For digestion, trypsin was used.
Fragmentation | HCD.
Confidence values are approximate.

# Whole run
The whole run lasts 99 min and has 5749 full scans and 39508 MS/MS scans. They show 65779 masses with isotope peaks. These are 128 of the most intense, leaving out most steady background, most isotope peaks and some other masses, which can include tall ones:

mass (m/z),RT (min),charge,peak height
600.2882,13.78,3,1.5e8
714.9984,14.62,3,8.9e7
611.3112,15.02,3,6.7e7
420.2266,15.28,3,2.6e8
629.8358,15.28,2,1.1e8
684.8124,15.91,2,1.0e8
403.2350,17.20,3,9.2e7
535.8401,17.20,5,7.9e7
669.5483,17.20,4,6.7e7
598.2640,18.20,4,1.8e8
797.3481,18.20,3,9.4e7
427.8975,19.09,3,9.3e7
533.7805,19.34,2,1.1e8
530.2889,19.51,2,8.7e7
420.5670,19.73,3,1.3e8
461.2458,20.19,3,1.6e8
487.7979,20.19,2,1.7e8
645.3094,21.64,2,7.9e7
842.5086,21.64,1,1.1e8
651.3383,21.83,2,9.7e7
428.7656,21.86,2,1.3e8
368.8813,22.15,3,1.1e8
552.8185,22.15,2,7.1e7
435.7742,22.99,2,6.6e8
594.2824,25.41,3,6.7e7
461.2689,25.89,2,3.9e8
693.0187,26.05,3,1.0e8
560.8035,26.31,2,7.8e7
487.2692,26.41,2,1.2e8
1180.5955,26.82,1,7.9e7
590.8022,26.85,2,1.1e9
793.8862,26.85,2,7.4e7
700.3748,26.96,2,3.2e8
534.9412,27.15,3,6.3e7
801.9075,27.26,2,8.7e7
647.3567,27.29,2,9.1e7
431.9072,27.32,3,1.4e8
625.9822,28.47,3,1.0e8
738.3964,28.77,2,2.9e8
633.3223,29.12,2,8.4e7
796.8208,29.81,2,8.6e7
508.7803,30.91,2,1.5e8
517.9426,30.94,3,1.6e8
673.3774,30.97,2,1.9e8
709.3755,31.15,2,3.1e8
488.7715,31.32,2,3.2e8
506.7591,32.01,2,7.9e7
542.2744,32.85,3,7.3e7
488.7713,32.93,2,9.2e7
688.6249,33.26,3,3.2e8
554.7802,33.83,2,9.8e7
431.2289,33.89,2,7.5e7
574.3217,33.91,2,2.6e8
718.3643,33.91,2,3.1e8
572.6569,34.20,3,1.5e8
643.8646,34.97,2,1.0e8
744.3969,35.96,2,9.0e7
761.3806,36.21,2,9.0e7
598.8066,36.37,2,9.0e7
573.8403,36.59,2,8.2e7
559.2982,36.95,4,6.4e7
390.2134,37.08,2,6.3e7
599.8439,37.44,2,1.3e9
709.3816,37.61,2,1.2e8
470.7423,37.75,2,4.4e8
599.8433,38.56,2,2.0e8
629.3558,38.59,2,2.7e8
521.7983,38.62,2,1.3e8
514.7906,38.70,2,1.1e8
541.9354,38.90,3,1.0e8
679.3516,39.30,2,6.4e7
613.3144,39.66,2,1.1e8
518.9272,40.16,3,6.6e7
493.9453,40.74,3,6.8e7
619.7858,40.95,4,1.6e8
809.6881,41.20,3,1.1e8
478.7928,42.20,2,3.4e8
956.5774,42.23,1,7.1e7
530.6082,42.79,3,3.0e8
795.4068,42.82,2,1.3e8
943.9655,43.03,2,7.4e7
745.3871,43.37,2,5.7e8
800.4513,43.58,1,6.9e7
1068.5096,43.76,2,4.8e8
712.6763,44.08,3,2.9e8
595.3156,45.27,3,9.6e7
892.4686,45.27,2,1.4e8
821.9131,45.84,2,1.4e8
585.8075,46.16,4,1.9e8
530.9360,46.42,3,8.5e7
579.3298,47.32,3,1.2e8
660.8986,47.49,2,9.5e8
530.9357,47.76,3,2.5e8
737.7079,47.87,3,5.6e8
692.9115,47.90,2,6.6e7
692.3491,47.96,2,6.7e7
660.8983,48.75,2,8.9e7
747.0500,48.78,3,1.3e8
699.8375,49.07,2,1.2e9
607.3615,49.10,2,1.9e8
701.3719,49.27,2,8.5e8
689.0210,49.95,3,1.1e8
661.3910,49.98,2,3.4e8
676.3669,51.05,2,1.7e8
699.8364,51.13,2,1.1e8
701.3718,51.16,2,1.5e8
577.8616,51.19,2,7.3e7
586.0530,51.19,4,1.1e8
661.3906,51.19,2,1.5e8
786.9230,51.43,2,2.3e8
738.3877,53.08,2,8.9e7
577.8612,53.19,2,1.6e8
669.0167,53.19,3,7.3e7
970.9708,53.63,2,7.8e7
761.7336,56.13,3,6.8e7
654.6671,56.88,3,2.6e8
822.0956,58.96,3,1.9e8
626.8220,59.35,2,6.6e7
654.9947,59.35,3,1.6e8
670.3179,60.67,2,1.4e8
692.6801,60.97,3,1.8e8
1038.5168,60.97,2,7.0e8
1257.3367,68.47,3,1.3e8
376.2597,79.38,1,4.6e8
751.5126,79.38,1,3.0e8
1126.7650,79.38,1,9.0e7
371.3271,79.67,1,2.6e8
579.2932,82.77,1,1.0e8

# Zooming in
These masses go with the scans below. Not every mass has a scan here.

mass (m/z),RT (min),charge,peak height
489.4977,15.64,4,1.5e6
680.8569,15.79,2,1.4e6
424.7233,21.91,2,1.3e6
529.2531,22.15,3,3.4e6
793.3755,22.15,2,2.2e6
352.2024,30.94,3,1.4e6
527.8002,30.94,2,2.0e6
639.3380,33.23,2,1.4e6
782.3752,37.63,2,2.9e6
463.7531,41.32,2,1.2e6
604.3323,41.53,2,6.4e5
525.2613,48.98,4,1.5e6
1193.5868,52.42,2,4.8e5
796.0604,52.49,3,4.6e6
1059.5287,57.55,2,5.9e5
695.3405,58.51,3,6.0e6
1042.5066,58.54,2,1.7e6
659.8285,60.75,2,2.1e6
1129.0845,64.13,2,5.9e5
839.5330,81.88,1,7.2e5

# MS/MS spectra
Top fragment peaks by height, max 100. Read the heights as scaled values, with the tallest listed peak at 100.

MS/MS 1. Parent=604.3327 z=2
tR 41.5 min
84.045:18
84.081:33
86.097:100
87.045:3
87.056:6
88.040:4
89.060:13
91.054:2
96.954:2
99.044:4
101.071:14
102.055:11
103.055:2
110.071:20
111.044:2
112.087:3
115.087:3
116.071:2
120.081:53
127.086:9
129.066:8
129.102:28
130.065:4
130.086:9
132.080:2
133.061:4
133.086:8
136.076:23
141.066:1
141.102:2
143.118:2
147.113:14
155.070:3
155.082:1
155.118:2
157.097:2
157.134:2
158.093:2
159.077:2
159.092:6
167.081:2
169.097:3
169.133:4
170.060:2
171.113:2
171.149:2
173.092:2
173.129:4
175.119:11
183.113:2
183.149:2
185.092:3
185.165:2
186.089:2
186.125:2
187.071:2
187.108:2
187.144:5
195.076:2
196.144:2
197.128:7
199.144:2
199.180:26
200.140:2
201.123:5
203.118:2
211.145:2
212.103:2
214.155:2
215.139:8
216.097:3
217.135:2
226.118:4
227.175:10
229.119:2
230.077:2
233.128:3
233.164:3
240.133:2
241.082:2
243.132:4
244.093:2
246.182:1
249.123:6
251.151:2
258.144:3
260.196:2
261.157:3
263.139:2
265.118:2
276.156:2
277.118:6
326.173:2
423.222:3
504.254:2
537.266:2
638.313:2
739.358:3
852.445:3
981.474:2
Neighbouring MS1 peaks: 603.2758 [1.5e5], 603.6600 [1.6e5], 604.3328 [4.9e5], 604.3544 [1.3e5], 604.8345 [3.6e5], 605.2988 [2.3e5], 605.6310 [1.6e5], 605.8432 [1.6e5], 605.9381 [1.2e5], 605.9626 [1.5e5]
Sequences that fit:
  LLEITTNFEK (high)
Explained peaks: 147.113 y1; 276.156 y2; 423.222 y3; 537.266 y4; 638.313 y5; 739.358 y6; 852.445 y7; 227.175 b2; 129.102 y1-H2O; 130.086 y1-NH3; 258.144 y2-H2O; 199.180 a2; 84.045 immonium E-H2O; 84.081 immonium K-NH3; 86.097 immonium L/I; 87.056 immonium N; 102.055 immonium E; 120.081 immonium F

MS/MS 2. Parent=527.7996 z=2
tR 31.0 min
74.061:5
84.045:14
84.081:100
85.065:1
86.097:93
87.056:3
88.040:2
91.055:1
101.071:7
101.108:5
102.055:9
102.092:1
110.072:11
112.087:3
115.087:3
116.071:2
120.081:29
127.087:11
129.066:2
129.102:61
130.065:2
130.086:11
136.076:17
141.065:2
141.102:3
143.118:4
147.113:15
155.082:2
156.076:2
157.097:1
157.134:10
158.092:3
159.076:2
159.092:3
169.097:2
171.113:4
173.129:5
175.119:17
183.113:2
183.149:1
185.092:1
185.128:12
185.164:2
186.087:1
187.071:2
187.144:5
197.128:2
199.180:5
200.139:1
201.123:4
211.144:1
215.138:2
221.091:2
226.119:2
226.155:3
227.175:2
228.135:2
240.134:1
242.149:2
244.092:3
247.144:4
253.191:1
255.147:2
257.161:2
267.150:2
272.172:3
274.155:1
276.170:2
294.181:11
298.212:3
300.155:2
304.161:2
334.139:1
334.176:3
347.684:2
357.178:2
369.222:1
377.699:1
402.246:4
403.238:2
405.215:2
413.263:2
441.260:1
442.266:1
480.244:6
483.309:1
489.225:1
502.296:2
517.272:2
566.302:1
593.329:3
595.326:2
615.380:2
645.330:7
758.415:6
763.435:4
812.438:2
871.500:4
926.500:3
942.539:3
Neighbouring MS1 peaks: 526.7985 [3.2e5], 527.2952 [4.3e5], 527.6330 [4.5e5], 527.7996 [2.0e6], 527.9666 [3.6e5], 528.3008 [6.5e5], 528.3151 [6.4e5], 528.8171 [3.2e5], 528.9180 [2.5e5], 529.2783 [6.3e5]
Sequences that fit:
  KYGLIGEFK (high)
Explained peaks: 147.113 y1; 294.181 y2; 480.244 y4; 593.329 y5; 763.435 y7; 926.500 y8; 129.102 y1-H2O; 130.086 y1-NH3; 276.170 y2-H2O; 405.215 y3-H2O; 274.155 b2-H2O; 101.108 a1; 300.155 internal-IGE; 334.139 internal-GEF; 334.176 internal-YGL; 84.045 immonium E-H2O; 84.081 immonium K-NH3; 86.097 immonium L/I; 102.055 immonium E; 120.081 immonium F; 136.076 immonium Y

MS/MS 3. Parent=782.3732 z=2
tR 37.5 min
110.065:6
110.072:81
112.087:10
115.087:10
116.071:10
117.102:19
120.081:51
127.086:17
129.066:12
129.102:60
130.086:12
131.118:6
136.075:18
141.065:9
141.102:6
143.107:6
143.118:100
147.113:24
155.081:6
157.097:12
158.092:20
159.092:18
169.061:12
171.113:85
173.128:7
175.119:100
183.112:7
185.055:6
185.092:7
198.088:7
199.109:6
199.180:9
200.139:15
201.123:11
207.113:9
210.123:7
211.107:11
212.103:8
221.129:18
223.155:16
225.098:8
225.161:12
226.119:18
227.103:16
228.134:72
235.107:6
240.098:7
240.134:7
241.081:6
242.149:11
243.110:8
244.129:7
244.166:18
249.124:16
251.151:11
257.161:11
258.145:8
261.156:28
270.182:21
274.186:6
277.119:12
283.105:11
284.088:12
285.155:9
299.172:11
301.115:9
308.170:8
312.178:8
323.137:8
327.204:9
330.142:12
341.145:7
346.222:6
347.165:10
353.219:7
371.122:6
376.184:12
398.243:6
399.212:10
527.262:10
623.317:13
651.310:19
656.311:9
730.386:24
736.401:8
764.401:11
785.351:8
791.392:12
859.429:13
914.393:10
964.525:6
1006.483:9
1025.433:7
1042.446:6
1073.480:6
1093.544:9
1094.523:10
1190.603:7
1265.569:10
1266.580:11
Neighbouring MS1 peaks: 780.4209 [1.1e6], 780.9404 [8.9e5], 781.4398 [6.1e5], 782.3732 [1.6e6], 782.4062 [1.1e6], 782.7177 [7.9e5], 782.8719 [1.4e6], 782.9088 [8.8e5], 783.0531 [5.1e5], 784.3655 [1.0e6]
Sequences that fit:
  GLQGDSFEGGGLVGDR (high)
Explained peaks: 175.119 y1; 347.165 y3; 730.386 y8; 859.429 y9; 1006.483 y10; 1265.569 y13; 171.113 b2; 299.172 b3; 158.092 y1-NH3; 330.142 y3-NH3; 143.118 a2; 228.134 internal-GGL; 270.182 internal-GLV; 285.155 internal-GGGL; 301.115 internal-QGD; 327.204 internal-GGLV; 112.087 immonium R-NH3; 120.081 immonium F; 1266.580 y13 13C

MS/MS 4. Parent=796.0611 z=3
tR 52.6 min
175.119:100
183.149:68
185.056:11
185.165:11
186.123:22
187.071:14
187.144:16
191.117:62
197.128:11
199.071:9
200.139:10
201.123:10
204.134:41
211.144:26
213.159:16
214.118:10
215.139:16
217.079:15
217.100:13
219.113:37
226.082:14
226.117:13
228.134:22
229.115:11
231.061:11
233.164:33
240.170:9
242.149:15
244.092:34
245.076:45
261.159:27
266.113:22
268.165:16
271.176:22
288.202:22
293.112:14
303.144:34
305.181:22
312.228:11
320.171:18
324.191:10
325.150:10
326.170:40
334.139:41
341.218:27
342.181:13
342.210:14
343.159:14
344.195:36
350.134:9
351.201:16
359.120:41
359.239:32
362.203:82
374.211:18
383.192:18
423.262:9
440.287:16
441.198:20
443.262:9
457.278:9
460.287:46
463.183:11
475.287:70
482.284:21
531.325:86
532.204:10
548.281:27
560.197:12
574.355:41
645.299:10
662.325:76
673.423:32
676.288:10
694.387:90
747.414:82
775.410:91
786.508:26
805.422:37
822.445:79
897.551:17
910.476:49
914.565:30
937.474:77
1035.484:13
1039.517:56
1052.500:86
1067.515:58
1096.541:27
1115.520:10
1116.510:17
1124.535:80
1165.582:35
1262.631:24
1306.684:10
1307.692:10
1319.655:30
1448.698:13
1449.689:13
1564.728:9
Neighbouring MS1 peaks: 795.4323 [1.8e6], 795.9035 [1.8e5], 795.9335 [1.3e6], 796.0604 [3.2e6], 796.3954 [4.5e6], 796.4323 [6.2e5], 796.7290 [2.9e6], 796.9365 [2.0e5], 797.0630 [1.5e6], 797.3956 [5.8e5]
Sequences that fit:
  YRVENLYEGPLDDQYATAIR (high)
Explained peaks: 175.119 y1; 288.202 y2; 359.239 y3; 460.287 y4; 531.325 y5; 694.387 y6; 822.445 y7; 937.474 y8; 1052.500 y9; 1165.582 y10; 1262.631 y11; 1319.655 y12; 1448.698 y13; 320.171 b2; 548.281 b4; 662.325 b5; 775.410 b6; 1067.515 b8; 1124.535 b9; 1449.689 b12; 1564.728 b13; 271.176 y2-NH3; 342.210 y3-NH3; 443.262 y4-NH3; 805.422 y7-NH3; 303.144 b2-NH3; 645.299 b5-NH3; 747.414 a6; 1039.517 a8; 1096.541 a9; 183.149 internal-PL-CO; 187.071 internal-EG; 200.139 internal-NL-CO; 211.144 internal-PL; 226.082 internal-EN-H2O; 228.134 internal-NL; 231.061 internal-DD; 244.092 internal-EN; 268.165 internal-GPL; 293.112 internal-YE; 325.150 internal-VEN-H2O; 326.170 internal-PLD; 343.159 internal-VEN; 350.134 internal-YEG; 359.120 internal-DDQ; 383.192 internal-GPLD; 441.198 internal-PLDD
Apparently also in the isolation window: FADENVQIVVLGTGK (2+), giving 204.134 y2; 219.113 b2; 305.181 y3; 334.139 b3; 362.203 y4; 463.183 b4; 475.287 y5; 574.355 y6; 673.423 y7; 676.288 b6; 786.508 y8; 914.565 y9

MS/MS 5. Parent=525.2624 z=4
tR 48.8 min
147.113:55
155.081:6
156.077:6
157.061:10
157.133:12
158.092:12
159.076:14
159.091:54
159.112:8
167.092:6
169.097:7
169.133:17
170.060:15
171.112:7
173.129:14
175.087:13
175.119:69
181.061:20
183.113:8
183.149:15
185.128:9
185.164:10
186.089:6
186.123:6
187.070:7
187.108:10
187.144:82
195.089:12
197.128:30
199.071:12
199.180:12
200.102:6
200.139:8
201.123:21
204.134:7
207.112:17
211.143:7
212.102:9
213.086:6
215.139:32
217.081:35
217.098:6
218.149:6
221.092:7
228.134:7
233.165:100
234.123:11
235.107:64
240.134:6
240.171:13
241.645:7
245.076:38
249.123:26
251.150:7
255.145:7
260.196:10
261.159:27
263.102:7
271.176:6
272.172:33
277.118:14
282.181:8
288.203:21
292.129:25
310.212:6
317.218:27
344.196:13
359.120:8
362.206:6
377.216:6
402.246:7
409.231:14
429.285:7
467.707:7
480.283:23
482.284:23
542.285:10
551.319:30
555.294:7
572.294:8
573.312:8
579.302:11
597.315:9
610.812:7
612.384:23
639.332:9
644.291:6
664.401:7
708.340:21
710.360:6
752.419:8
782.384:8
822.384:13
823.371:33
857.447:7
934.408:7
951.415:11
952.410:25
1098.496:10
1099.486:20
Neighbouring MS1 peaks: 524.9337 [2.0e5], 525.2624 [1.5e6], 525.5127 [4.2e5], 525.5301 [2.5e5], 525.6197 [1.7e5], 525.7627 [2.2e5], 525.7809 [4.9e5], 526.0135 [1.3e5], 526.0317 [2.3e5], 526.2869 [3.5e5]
Sequences that fit:
  DENFGHLK[Carbamidomethyl]SSDFLAYGIK (very low)
  DENFGH[Carbamidomethyl]LKSSDFLAYGIK (very low)
  DENFGHLKSSD[Carbamidomethyl]FLAYGIK (very low)
Localization is not certain.
Explained peaks under the best match: 147.113 y1; 260.196 y2; 317.218 y3; 159.112 y3++; 480.283 y4; 551.319 y5; 664.401 y6; 245.076 b2; 359.120 b3; 217.081 a2

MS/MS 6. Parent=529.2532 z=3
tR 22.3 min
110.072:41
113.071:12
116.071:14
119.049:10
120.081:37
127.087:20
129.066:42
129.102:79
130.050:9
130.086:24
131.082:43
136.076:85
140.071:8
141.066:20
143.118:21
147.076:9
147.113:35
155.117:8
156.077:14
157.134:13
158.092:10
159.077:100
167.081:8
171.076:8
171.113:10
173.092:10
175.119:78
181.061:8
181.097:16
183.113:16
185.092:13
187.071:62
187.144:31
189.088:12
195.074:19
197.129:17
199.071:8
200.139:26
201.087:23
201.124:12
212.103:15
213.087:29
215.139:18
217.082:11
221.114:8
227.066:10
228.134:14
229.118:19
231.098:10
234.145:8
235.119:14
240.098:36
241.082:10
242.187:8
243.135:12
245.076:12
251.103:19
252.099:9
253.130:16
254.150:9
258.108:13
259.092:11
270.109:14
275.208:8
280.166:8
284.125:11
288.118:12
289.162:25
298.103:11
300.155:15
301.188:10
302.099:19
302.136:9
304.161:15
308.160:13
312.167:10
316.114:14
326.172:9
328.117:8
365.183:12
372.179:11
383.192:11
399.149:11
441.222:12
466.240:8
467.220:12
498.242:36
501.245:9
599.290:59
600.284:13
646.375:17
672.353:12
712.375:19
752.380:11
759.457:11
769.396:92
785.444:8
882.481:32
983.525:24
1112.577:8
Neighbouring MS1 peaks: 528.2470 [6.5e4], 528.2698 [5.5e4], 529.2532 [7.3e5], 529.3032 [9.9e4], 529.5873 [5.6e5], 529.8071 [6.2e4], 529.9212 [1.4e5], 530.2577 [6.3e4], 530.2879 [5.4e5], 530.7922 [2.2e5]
Sequences that fit:
  TGEDAETLGLTGHER (high)
Explained peaks: 175.119 y1; 304.161 y2; 441.222 y3; 221.114 y3++; 498.242 y4; 599.290 y5; 712.375 y6; 769.396 y7; 882.481 y8; 983.525 y9; 1112.577 y10; 159.077 b2; 288.118 b3; 158.092 y1-NH3; 141.066 b2-H2O; 270.109 b3-H2O; 131.082 a2; 284.125 internal-AET-H2O; 298.103 internal-EDA-H2O; 302.099 internal-GED; 302.136 internal-AET; 316.114 internal-EDA; 110.072 immonium H

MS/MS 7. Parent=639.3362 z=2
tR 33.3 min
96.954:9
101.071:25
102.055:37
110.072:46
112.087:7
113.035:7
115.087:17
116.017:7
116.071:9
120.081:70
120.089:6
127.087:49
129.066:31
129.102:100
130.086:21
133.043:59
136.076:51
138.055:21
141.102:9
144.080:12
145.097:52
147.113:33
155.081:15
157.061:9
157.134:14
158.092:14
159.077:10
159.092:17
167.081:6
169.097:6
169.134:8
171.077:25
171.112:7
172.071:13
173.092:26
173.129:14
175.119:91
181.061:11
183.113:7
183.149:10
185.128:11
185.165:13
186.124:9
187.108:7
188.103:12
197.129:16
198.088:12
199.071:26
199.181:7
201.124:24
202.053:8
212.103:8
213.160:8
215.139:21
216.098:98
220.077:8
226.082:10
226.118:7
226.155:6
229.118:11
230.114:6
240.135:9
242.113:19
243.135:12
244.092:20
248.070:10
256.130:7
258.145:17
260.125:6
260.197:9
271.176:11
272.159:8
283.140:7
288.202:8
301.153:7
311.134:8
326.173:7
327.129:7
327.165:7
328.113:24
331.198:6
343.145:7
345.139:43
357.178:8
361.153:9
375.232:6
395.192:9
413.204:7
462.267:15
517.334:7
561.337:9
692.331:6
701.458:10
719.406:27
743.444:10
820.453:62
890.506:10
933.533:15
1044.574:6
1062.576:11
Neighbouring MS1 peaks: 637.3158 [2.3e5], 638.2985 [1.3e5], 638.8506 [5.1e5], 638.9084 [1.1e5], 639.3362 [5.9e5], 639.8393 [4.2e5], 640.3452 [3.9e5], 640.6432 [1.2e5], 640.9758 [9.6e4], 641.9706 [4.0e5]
Sequences that fit:
  TNEITSAVSSIR (high)
Explained peaks: 175.119 y1; 288.202 y2; 375.232 y3; 462.267 y4; 561.337 y5; 719.406 y7; 820.453 y8; 933.533 y9; 1062.576 y10; 216.098 b2; 345.139 b3; 158.092 y1-NH3; 271.176 y2-NH3; 1044.574 y10-H2O; 198.088 b2-H2O; 199.071 b2-NH3; 327.129 b3-H2O; 328.113 b3-NH3; 188.103 a2; 240.135 internal-SAV-H2O; 242.113 internal-TSA-H2O; 258.145 internal-SAV; 260.125 internal-TSA; 357.178 internal-NEI; 102.055 immonium E; 112.087 immonium R-NH3

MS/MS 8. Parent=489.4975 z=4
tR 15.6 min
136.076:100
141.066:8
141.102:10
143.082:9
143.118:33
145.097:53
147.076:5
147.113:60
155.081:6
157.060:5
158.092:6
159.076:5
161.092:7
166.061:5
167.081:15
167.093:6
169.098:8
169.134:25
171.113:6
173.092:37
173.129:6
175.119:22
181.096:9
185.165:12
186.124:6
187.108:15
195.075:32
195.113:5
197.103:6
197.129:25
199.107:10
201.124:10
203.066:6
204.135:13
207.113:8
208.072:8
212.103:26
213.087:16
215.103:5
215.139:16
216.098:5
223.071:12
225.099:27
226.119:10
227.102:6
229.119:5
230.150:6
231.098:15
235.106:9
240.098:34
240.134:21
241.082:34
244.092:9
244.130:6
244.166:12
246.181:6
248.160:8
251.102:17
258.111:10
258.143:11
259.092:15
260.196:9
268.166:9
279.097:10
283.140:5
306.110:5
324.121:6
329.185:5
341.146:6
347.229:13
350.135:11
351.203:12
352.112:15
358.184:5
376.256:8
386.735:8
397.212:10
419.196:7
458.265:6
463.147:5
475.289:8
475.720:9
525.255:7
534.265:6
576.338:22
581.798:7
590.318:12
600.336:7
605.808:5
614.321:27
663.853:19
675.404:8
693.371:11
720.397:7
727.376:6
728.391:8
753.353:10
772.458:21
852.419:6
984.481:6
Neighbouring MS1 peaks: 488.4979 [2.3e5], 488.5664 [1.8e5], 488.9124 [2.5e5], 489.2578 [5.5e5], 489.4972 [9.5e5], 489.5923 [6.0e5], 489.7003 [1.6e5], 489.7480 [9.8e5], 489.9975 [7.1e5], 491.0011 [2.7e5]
Sequences that fit:
  EQEEIVTK[Methyl]EQHDQSLK (medium)
  EQEEIVTKE[Methyl]QHDQSLK (very low)
Localization is not certain.
Explained peaks under the best match: 147.113 y1; 260.196 y2; 347.229 y3; 475.289 y4; 590.318 y5; 727.376 y6; 984.481 y8; 614.321 y10++; 663.853 y11++; 720.397 y12++; 258.111 b2; 458.265 y4-NH3; 240.098 b2-H2O; 241.082 b2-NH3; 605.808 b10-H2O++

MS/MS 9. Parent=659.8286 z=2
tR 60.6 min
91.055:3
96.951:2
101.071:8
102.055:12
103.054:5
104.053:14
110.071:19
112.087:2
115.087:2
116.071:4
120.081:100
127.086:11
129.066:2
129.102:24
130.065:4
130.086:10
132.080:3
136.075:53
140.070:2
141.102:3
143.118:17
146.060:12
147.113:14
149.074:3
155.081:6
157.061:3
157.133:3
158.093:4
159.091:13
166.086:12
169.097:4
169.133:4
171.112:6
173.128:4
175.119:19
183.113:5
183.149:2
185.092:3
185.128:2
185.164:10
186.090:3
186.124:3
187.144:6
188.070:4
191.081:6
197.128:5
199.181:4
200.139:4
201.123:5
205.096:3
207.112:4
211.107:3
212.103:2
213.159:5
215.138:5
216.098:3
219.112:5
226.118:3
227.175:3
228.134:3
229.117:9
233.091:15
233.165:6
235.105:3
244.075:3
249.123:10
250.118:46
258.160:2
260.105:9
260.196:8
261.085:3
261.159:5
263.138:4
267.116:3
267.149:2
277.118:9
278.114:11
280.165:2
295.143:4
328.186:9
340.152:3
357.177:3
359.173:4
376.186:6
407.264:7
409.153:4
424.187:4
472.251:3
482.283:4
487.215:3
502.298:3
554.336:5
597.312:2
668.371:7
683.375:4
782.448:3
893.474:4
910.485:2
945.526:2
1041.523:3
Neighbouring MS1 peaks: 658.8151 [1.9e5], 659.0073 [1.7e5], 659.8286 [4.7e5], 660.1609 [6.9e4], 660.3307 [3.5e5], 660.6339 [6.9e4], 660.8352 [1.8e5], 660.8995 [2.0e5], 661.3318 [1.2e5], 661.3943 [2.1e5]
Sequences that fit:
  NYMQVEFFLK (high)
Explained peaks: 147.113 y1; 260.196 y2; 407.264 y3; 554.336 y4; 683.375 y5; 782.448 y6; 278.114 b2; 409.153 b3; 129.102 y1-H2O; 130.086 y1-NH3; 893.474 y7-NH3; 260.105 b2-H2O; 261.085 b2-NH3; 250.118 a2; 200.139 internal-QV-CO; 201.123 internal-VE-CO; 211.107 internal-VE-H2O; 228.134 internal-QV; 229.117 internal-VE; 233.165 internal-FL-CO; 249.123 internal-EF-CO; 261.159 internal-FL; 267.149 internal-FF-CO; 277.118 internal-EF; 295.143 internal-FF; 357.177 internal-QVE; 359.173 internal-MQV; 376.186 internal-VEF; 424.187 internal-EFF; 101.071 immonium Q; 102.055 immonium E; 104.053 immonium M; 120.081 immonium F; 136.075 immonium Y

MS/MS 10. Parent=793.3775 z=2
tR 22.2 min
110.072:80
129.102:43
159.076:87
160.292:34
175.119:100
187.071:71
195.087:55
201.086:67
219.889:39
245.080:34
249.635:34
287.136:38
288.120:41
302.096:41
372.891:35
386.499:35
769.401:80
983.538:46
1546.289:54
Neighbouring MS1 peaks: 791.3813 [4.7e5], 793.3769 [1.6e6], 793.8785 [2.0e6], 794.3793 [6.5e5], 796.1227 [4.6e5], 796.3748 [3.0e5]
The same neutral mass as scan 6, in a different charge state and at about the same time. Recurring here: that scan's b2, b3, y1, y7 and y9.
Sequences that fit:
  TGEDAETLGLTGHER (fairly high)
Explained peaks: 175.119 y1; 769.401 y7; 983.538 y9; 159.076 b2; 288.120 b3; 287.136 y2-NH3; 187.071 internal-GE; 195.087 internal-GH; 201.086 internal-AE; 245.080 internal-ED; 110.072 immonium H

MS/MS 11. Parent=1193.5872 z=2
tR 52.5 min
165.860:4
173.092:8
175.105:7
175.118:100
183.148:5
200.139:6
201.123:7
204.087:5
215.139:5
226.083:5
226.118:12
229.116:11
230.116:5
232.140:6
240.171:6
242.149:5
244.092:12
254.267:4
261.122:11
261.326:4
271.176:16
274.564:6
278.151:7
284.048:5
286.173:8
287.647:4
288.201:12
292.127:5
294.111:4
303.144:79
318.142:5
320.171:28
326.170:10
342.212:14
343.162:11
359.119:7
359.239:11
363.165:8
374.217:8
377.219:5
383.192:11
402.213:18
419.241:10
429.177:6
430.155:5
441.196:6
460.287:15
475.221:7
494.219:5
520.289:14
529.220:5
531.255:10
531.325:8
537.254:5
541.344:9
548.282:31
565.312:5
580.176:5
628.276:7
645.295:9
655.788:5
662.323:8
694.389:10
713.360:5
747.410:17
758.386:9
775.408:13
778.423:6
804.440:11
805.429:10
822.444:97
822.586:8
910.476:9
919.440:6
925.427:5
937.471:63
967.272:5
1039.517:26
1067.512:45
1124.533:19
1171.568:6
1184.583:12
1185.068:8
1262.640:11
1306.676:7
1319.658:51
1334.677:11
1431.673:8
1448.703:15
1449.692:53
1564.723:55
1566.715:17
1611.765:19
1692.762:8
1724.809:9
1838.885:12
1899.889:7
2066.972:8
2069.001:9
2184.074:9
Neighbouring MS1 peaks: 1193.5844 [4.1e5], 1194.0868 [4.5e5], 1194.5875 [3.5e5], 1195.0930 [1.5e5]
Same neutral mass as scan 4, at another charge and at about the same time. Shared peaks include scan 4's y4, y5, y6, y7, y8, y11, y12 and y13.
Sequences that fit:
  YRVENLYEGPLDDQYATAIR (high)
Explained peaks: 175.118 y1; 288.201 y2; 359.239 y3; 460.287 y4; 531.325 y5; 694.389 y6; 822.444 y7; 937.471 y8; 1262.640 y11; 1319.658 y12; 1448.703 y13; 1611.765 y14; 1838.885 y16; 320.171 b2; 419.241 b3; 548.282 b4; 662.323 b5; 775.408 b6; 1067.512 b8; 1124.533 b9; 1334.677 b11; 1449.692 b12; 1564.723 b13; 271.176 y2-NH3; 342.212 y3-NH3; 804.440 y7-H2O; 303.144 b2-NH3; 402.213 b3-NH3; 531.255 b4-NH3; 645.295 b5-NH3; 758.386 b6-NH3; 1431.673 b12-H2O; 520.289 a4; 747.410 a6; 1039.517 a8; 1306.676 a11; 1184.583 precursor-H2O++; 1185.068 precursor-NH3++; 173.092 internal-AT; 201.123 internal-VE-CO; 226.083 internal-EN-H2O; 229.116 internal-VE; 244.092 internal-EN; 286.173 internal-TAI; 292.127 internal-QY; 326.170 internal-PLD; 343.162 internal-VEN; 359.119 internal-DDQ; 363.165 internal-QYA; 383.192 internal-GPLD; 441.196 internal-PLDD

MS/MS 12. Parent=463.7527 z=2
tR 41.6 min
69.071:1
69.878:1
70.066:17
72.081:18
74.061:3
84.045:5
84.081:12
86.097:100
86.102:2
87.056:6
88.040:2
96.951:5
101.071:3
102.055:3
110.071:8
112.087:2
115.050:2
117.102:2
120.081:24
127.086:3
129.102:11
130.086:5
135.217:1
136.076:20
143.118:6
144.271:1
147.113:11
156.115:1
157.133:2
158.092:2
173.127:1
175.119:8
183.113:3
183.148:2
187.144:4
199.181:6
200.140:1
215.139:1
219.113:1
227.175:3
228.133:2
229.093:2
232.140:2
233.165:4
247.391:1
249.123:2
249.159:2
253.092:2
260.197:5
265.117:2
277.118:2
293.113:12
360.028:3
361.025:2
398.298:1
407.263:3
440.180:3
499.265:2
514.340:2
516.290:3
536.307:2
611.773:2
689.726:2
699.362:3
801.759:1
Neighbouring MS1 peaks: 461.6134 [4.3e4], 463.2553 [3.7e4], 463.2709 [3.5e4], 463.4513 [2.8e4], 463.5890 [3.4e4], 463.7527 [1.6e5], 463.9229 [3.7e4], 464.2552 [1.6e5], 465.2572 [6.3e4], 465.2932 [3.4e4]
Sequences that fit:
  GGLYEFIK (fairly high)
Explained peaks: 147.113 y1; 260.197 y2; 407.263 y3; 536.307 y4; 115.050 b2; 228.133 b3; 129.102 y1-H2O; 130.086 y1-NH3; 87.056 a2; 200.140 a3; 249.123 internal-EF-CO; 265.117 internal-YE-CO; 277.118 internal-EF; 293.113 internal-YE; 440.180 internal-YEF; 84.045 immonium E-H2O; 84.081 immonium K-NH3; 86.097 immonium L/I; 102.055 immonium E; 120.081 immonium F; 136.076 immonium Y

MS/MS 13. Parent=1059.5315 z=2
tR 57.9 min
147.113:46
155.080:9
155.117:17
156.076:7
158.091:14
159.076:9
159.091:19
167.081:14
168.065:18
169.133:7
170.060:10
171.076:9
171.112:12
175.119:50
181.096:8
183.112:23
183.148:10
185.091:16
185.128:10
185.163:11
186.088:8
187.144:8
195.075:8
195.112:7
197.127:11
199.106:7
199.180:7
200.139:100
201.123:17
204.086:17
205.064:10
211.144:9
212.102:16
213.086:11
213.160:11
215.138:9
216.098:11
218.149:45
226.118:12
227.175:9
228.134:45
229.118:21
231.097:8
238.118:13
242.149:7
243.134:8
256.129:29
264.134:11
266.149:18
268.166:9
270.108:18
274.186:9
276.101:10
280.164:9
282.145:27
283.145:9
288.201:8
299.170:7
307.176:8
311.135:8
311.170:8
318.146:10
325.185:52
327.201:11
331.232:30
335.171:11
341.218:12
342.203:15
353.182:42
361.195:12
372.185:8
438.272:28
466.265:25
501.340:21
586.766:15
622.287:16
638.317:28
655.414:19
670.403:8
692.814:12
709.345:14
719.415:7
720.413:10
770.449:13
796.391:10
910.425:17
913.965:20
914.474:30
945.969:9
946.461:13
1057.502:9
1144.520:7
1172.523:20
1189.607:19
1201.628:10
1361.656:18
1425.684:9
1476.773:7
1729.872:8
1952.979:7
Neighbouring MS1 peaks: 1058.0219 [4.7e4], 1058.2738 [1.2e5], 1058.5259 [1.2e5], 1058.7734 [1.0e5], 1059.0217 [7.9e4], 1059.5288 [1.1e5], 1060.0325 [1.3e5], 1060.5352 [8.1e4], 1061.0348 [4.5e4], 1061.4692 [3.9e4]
Sequences that fit:
  NLPPSALGDASNFDAM[Oxidation]GLLAK (fairly high)
Explained peaks: 147.113 y1; 218.149 y2; 331.232 y3; 501.340 y5; 719.415 y7; 1425.684 y14; 945.969 y19++; 228.134 b2; 325.185 b3; 201.123 y2-NH3; 655.414 y7-CH4SO; 796.391 y16-H2O++; 1729.872 y18-CH4SO; 913.965 y19-CH4SO++; 307.176 b3-H2O; 200.139 a2; 238.118 internal-PSA-H2O; 242.149 internal-ALG; 256.129 internal-PSA; 264.134 internal-PPS-H2O; 276.101 internal-AM[Oxidation]G; 282.145 internal-PPS; 318.146 internal-M[Oxidation]GL; 353.182 internal-PPSA; 466.265 internal-PPSAL; 914.474 y19-CH4SO++ 13C

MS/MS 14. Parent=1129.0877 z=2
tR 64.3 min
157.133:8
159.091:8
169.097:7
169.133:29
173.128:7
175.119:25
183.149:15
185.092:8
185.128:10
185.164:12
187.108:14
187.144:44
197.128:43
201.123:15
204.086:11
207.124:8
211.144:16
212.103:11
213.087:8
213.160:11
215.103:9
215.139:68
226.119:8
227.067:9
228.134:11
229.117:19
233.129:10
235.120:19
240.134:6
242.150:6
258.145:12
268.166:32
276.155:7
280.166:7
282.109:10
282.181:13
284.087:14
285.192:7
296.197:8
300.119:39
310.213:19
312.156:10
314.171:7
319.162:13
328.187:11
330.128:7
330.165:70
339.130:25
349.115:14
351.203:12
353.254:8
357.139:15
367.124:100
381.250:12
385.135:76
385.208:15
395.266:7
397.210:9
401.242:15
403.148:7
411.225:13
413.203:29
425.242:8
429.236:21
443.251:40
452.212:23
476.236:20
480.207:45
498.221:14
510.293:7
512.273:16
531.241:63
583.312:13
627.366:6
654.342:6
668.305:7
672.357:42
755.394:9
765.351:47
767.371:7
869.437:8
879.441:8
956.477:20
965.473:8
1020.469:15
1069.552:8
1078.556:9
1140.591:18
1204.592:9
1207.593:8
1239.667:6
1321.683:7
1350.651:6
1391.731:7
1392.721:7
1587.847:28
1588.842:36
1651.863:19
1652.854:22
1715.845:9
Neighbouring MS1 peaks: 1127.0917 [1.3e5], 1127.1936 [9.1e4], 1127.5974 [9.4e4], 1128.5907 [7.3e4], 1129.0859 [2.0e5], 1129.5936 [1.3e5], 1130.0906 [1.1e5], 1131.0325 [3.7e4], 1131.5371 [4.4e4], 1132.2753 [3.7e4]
Sequences that fit:
  ITLDVPSDLVALSNM[Oxidation]PVAEEK (fairly high)
Explained peaks: 276.155 y2; 476.236 y4; 672.357 y6; 1020.469 y9; 1204.592 y11; 1715.845 y16; 965.473 y18++; 215.139 b2; 443.251 b4; 258.145 y2-H2O; 654.342 y6-H2O; 755.394 y7-CH4SO; 869.437 y8-CH4SO; 1069.552 y10-CH4SO; 1140.591 y11-CH4SO; 1239.667 y12-CH4SO; 1651.863 y16-CH4SO; 956.477 y18-H2O++; 197.128 b2-H2O; 310.213 b3-H2O; 425.242 b4-H2O; 187.144 a2; 268.166 internal-PVA; 282.109 internal-PSD-H2O; 300.119 internal-PSD; 312.156 internal-DVP; 328.187 internal-LDV; 330.128 internal-AEE; 330.165 internal-TLD; 349.115 internal-SNM[Oxidation]; 397.210 internal-PVAE; 413.203 internal-PSDL; 429.236 internal-TLDV; 512.273 internal-PSDLV; 583.312 internal-PSDLVA; 1652.854 y16-CH4SO 13C

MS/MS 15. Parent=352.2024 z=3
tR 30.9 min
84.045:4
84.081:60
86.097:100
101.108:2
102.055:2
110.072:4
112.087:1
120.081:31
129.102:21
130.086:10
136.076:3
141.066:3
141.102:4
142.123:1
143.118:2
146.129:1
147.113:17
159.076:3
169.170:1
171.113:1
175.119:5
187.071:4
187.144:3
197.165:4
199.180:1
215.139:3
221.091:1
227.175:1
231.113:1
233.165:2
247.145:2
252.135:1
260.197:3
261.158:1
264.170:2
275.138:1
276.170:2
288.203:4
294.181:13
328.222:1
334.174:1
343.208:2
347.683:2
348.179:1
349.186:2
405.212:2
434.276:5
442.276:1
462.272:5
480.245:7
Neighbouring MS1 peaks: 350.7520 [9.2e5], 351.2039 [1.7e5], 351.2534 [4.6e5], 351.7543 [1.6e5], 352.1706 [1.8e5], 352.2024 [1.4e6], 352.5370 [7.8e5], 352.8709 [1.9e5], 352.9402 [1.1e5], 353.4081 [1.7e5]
Same neutral mass as scan 2, at another charge and at about the same time. Recurring here: that scan's y1, y2 and y4.
Sequences that fit:
  KYGLIGEFK (high)
Explained peaks: 147.113 y1; 294.181 y2; 480.245 y4; 349.186 b3; 462.272 b4; 129.102 y1-H2O; 130.086 y1-NH3; 276.170 y2-H2O; 405.212 y3-H2O; 275.138 b2-NH3; 101.108 a1; 264.170 a2; 434.276 a4; 143.118 internal-GL-CO; 159.076 internal-GE-CO; 171.113 internal-GL; 187.071 internal-GE; 199.180 internal-LI-CO; 221.091 internal-YG; 227.175 internal-LI; 334.174 internal-YGL; 84.045 immonium E-H2O; 84.081 immonium K-NH3; 86.097 immonium L/I; 102.055 immonium E; 120.081 immonium F; 136.076 immonium Y

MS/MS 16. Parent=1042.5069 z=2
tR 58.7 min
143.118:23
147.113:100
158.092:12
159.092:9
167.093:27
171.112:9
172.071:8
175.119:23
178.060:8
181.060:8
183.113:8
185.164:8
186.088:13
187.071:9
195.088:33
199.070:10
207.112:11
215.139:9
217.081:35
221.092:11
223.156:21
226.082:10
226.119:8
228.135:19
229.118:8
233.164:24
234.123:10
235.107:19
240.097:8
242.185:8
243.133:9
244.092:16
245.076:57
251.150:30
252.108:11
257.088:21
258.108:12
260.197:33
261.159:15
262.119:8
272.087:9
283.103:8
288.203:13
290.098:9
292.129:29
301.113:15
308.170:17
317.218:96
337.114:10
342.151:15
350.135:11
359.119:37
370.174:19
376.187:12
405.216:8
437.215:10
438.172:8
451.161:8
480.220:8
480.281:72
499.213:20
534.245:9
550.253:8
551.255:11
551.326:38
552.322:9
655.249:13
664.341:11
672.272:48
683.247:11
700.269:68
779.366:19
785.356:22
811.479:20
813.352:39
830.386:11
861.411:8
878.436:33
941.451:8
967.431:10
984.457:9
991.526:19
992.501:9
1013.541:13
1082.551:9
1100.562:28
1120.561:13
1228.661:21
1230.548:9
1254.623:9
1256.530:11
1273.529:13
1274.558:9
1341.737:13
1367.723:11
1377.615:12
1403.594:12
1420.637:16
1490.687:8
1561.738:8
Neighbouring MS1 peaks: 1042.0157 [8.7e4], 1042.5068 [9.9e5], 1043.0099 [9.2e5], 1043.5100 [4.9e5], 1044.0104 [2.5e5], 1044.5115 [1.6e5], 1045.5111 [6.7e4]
Sequences that fit:
  DENFGHLK[Carbamyl]SSDFLAYGIK (fairly high)
Explained peaks: 147.113 y1; 260.197 y2; 317.218 y3; 480.281 y4; 811.479 y7; 1100.562 y10; 245.076 b2; 359.119 b3; 700.269 b6; 813.352 b7; 984.457 b8; 242.185 y2-H2O; 1082.551 y10-H2O; 1367.723 y12-NH3; 683.247 b6-NH3; 967.431 b8-NH3; 1256.530 b11-NH3; 1403.594 b12-NH3; 217.081 a2; 672.272 a6; 785.356 a7; 143.118 internal-GI-CO; 167.093 internal-GH-CO; 171.112 internal-GI; 195.088 internal-GH; 207.112 internal-AY-CO; 221.092 internal-YG; 223.156 internal-HL-CO; 226.082 internal-EN-H2O; 233.164 internal-FL-CO; 234.123 internal-NF-CO; 235.107 internal-AY; 244.092 internal-EN; 251.150 internal-HL; 261.159 internal-FL; 262.119 internal-NF; 272.087 internal-SSD-H2O; 290.098 internal-SSD; 292.129 internal-AYG; 308.170 internal-GHL; 350.135 internal-SDF; 376.187 internal-DFL; 405.216 internal-LAYG

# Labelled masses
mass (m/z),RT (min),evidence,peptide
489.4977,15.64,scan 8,EQEEIVTK[Methyl]EQHDQSLK (site uncertain)
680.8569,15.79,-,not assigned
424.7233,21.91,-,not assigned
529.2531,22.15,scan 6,TGEDAETLGLTGHER
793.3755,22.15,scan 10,TGEDAETLGLTGHER
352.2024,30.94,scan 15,KYGLIGEFK
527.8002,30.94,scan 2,KYGLIGEFK
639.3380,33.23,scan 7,TNEITSAVSSIR
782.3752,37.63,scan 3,GLQGDSFEGGGLVGDR
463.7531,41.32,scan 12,GGLYEFIK
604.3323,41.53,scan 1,LLEITTNFEK
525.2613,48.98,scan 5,DENFGHLK[Carbamidomethyl]SSDFLAYGIK (only a guess)
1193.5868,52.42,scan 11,YRVENLYEGPLDDQYATAIR
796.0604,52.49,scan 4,YRVENLYEGPLDDQYATAIR
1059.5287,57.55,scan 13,NLPPSALGDASNFDAM[Oxidation]GLLAK
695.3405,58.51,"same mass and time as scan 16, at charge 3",DENFGHLK[Carbamyl]SSDFLAYGIK
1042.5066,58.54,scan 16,DENFGHLK[Carbamyl]SSDFLAYGIK
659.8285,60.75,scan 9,NYMQVEFFLK
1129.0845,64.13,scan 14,ITLDVPSDLVALSNM[Oxidation]PVAEEK
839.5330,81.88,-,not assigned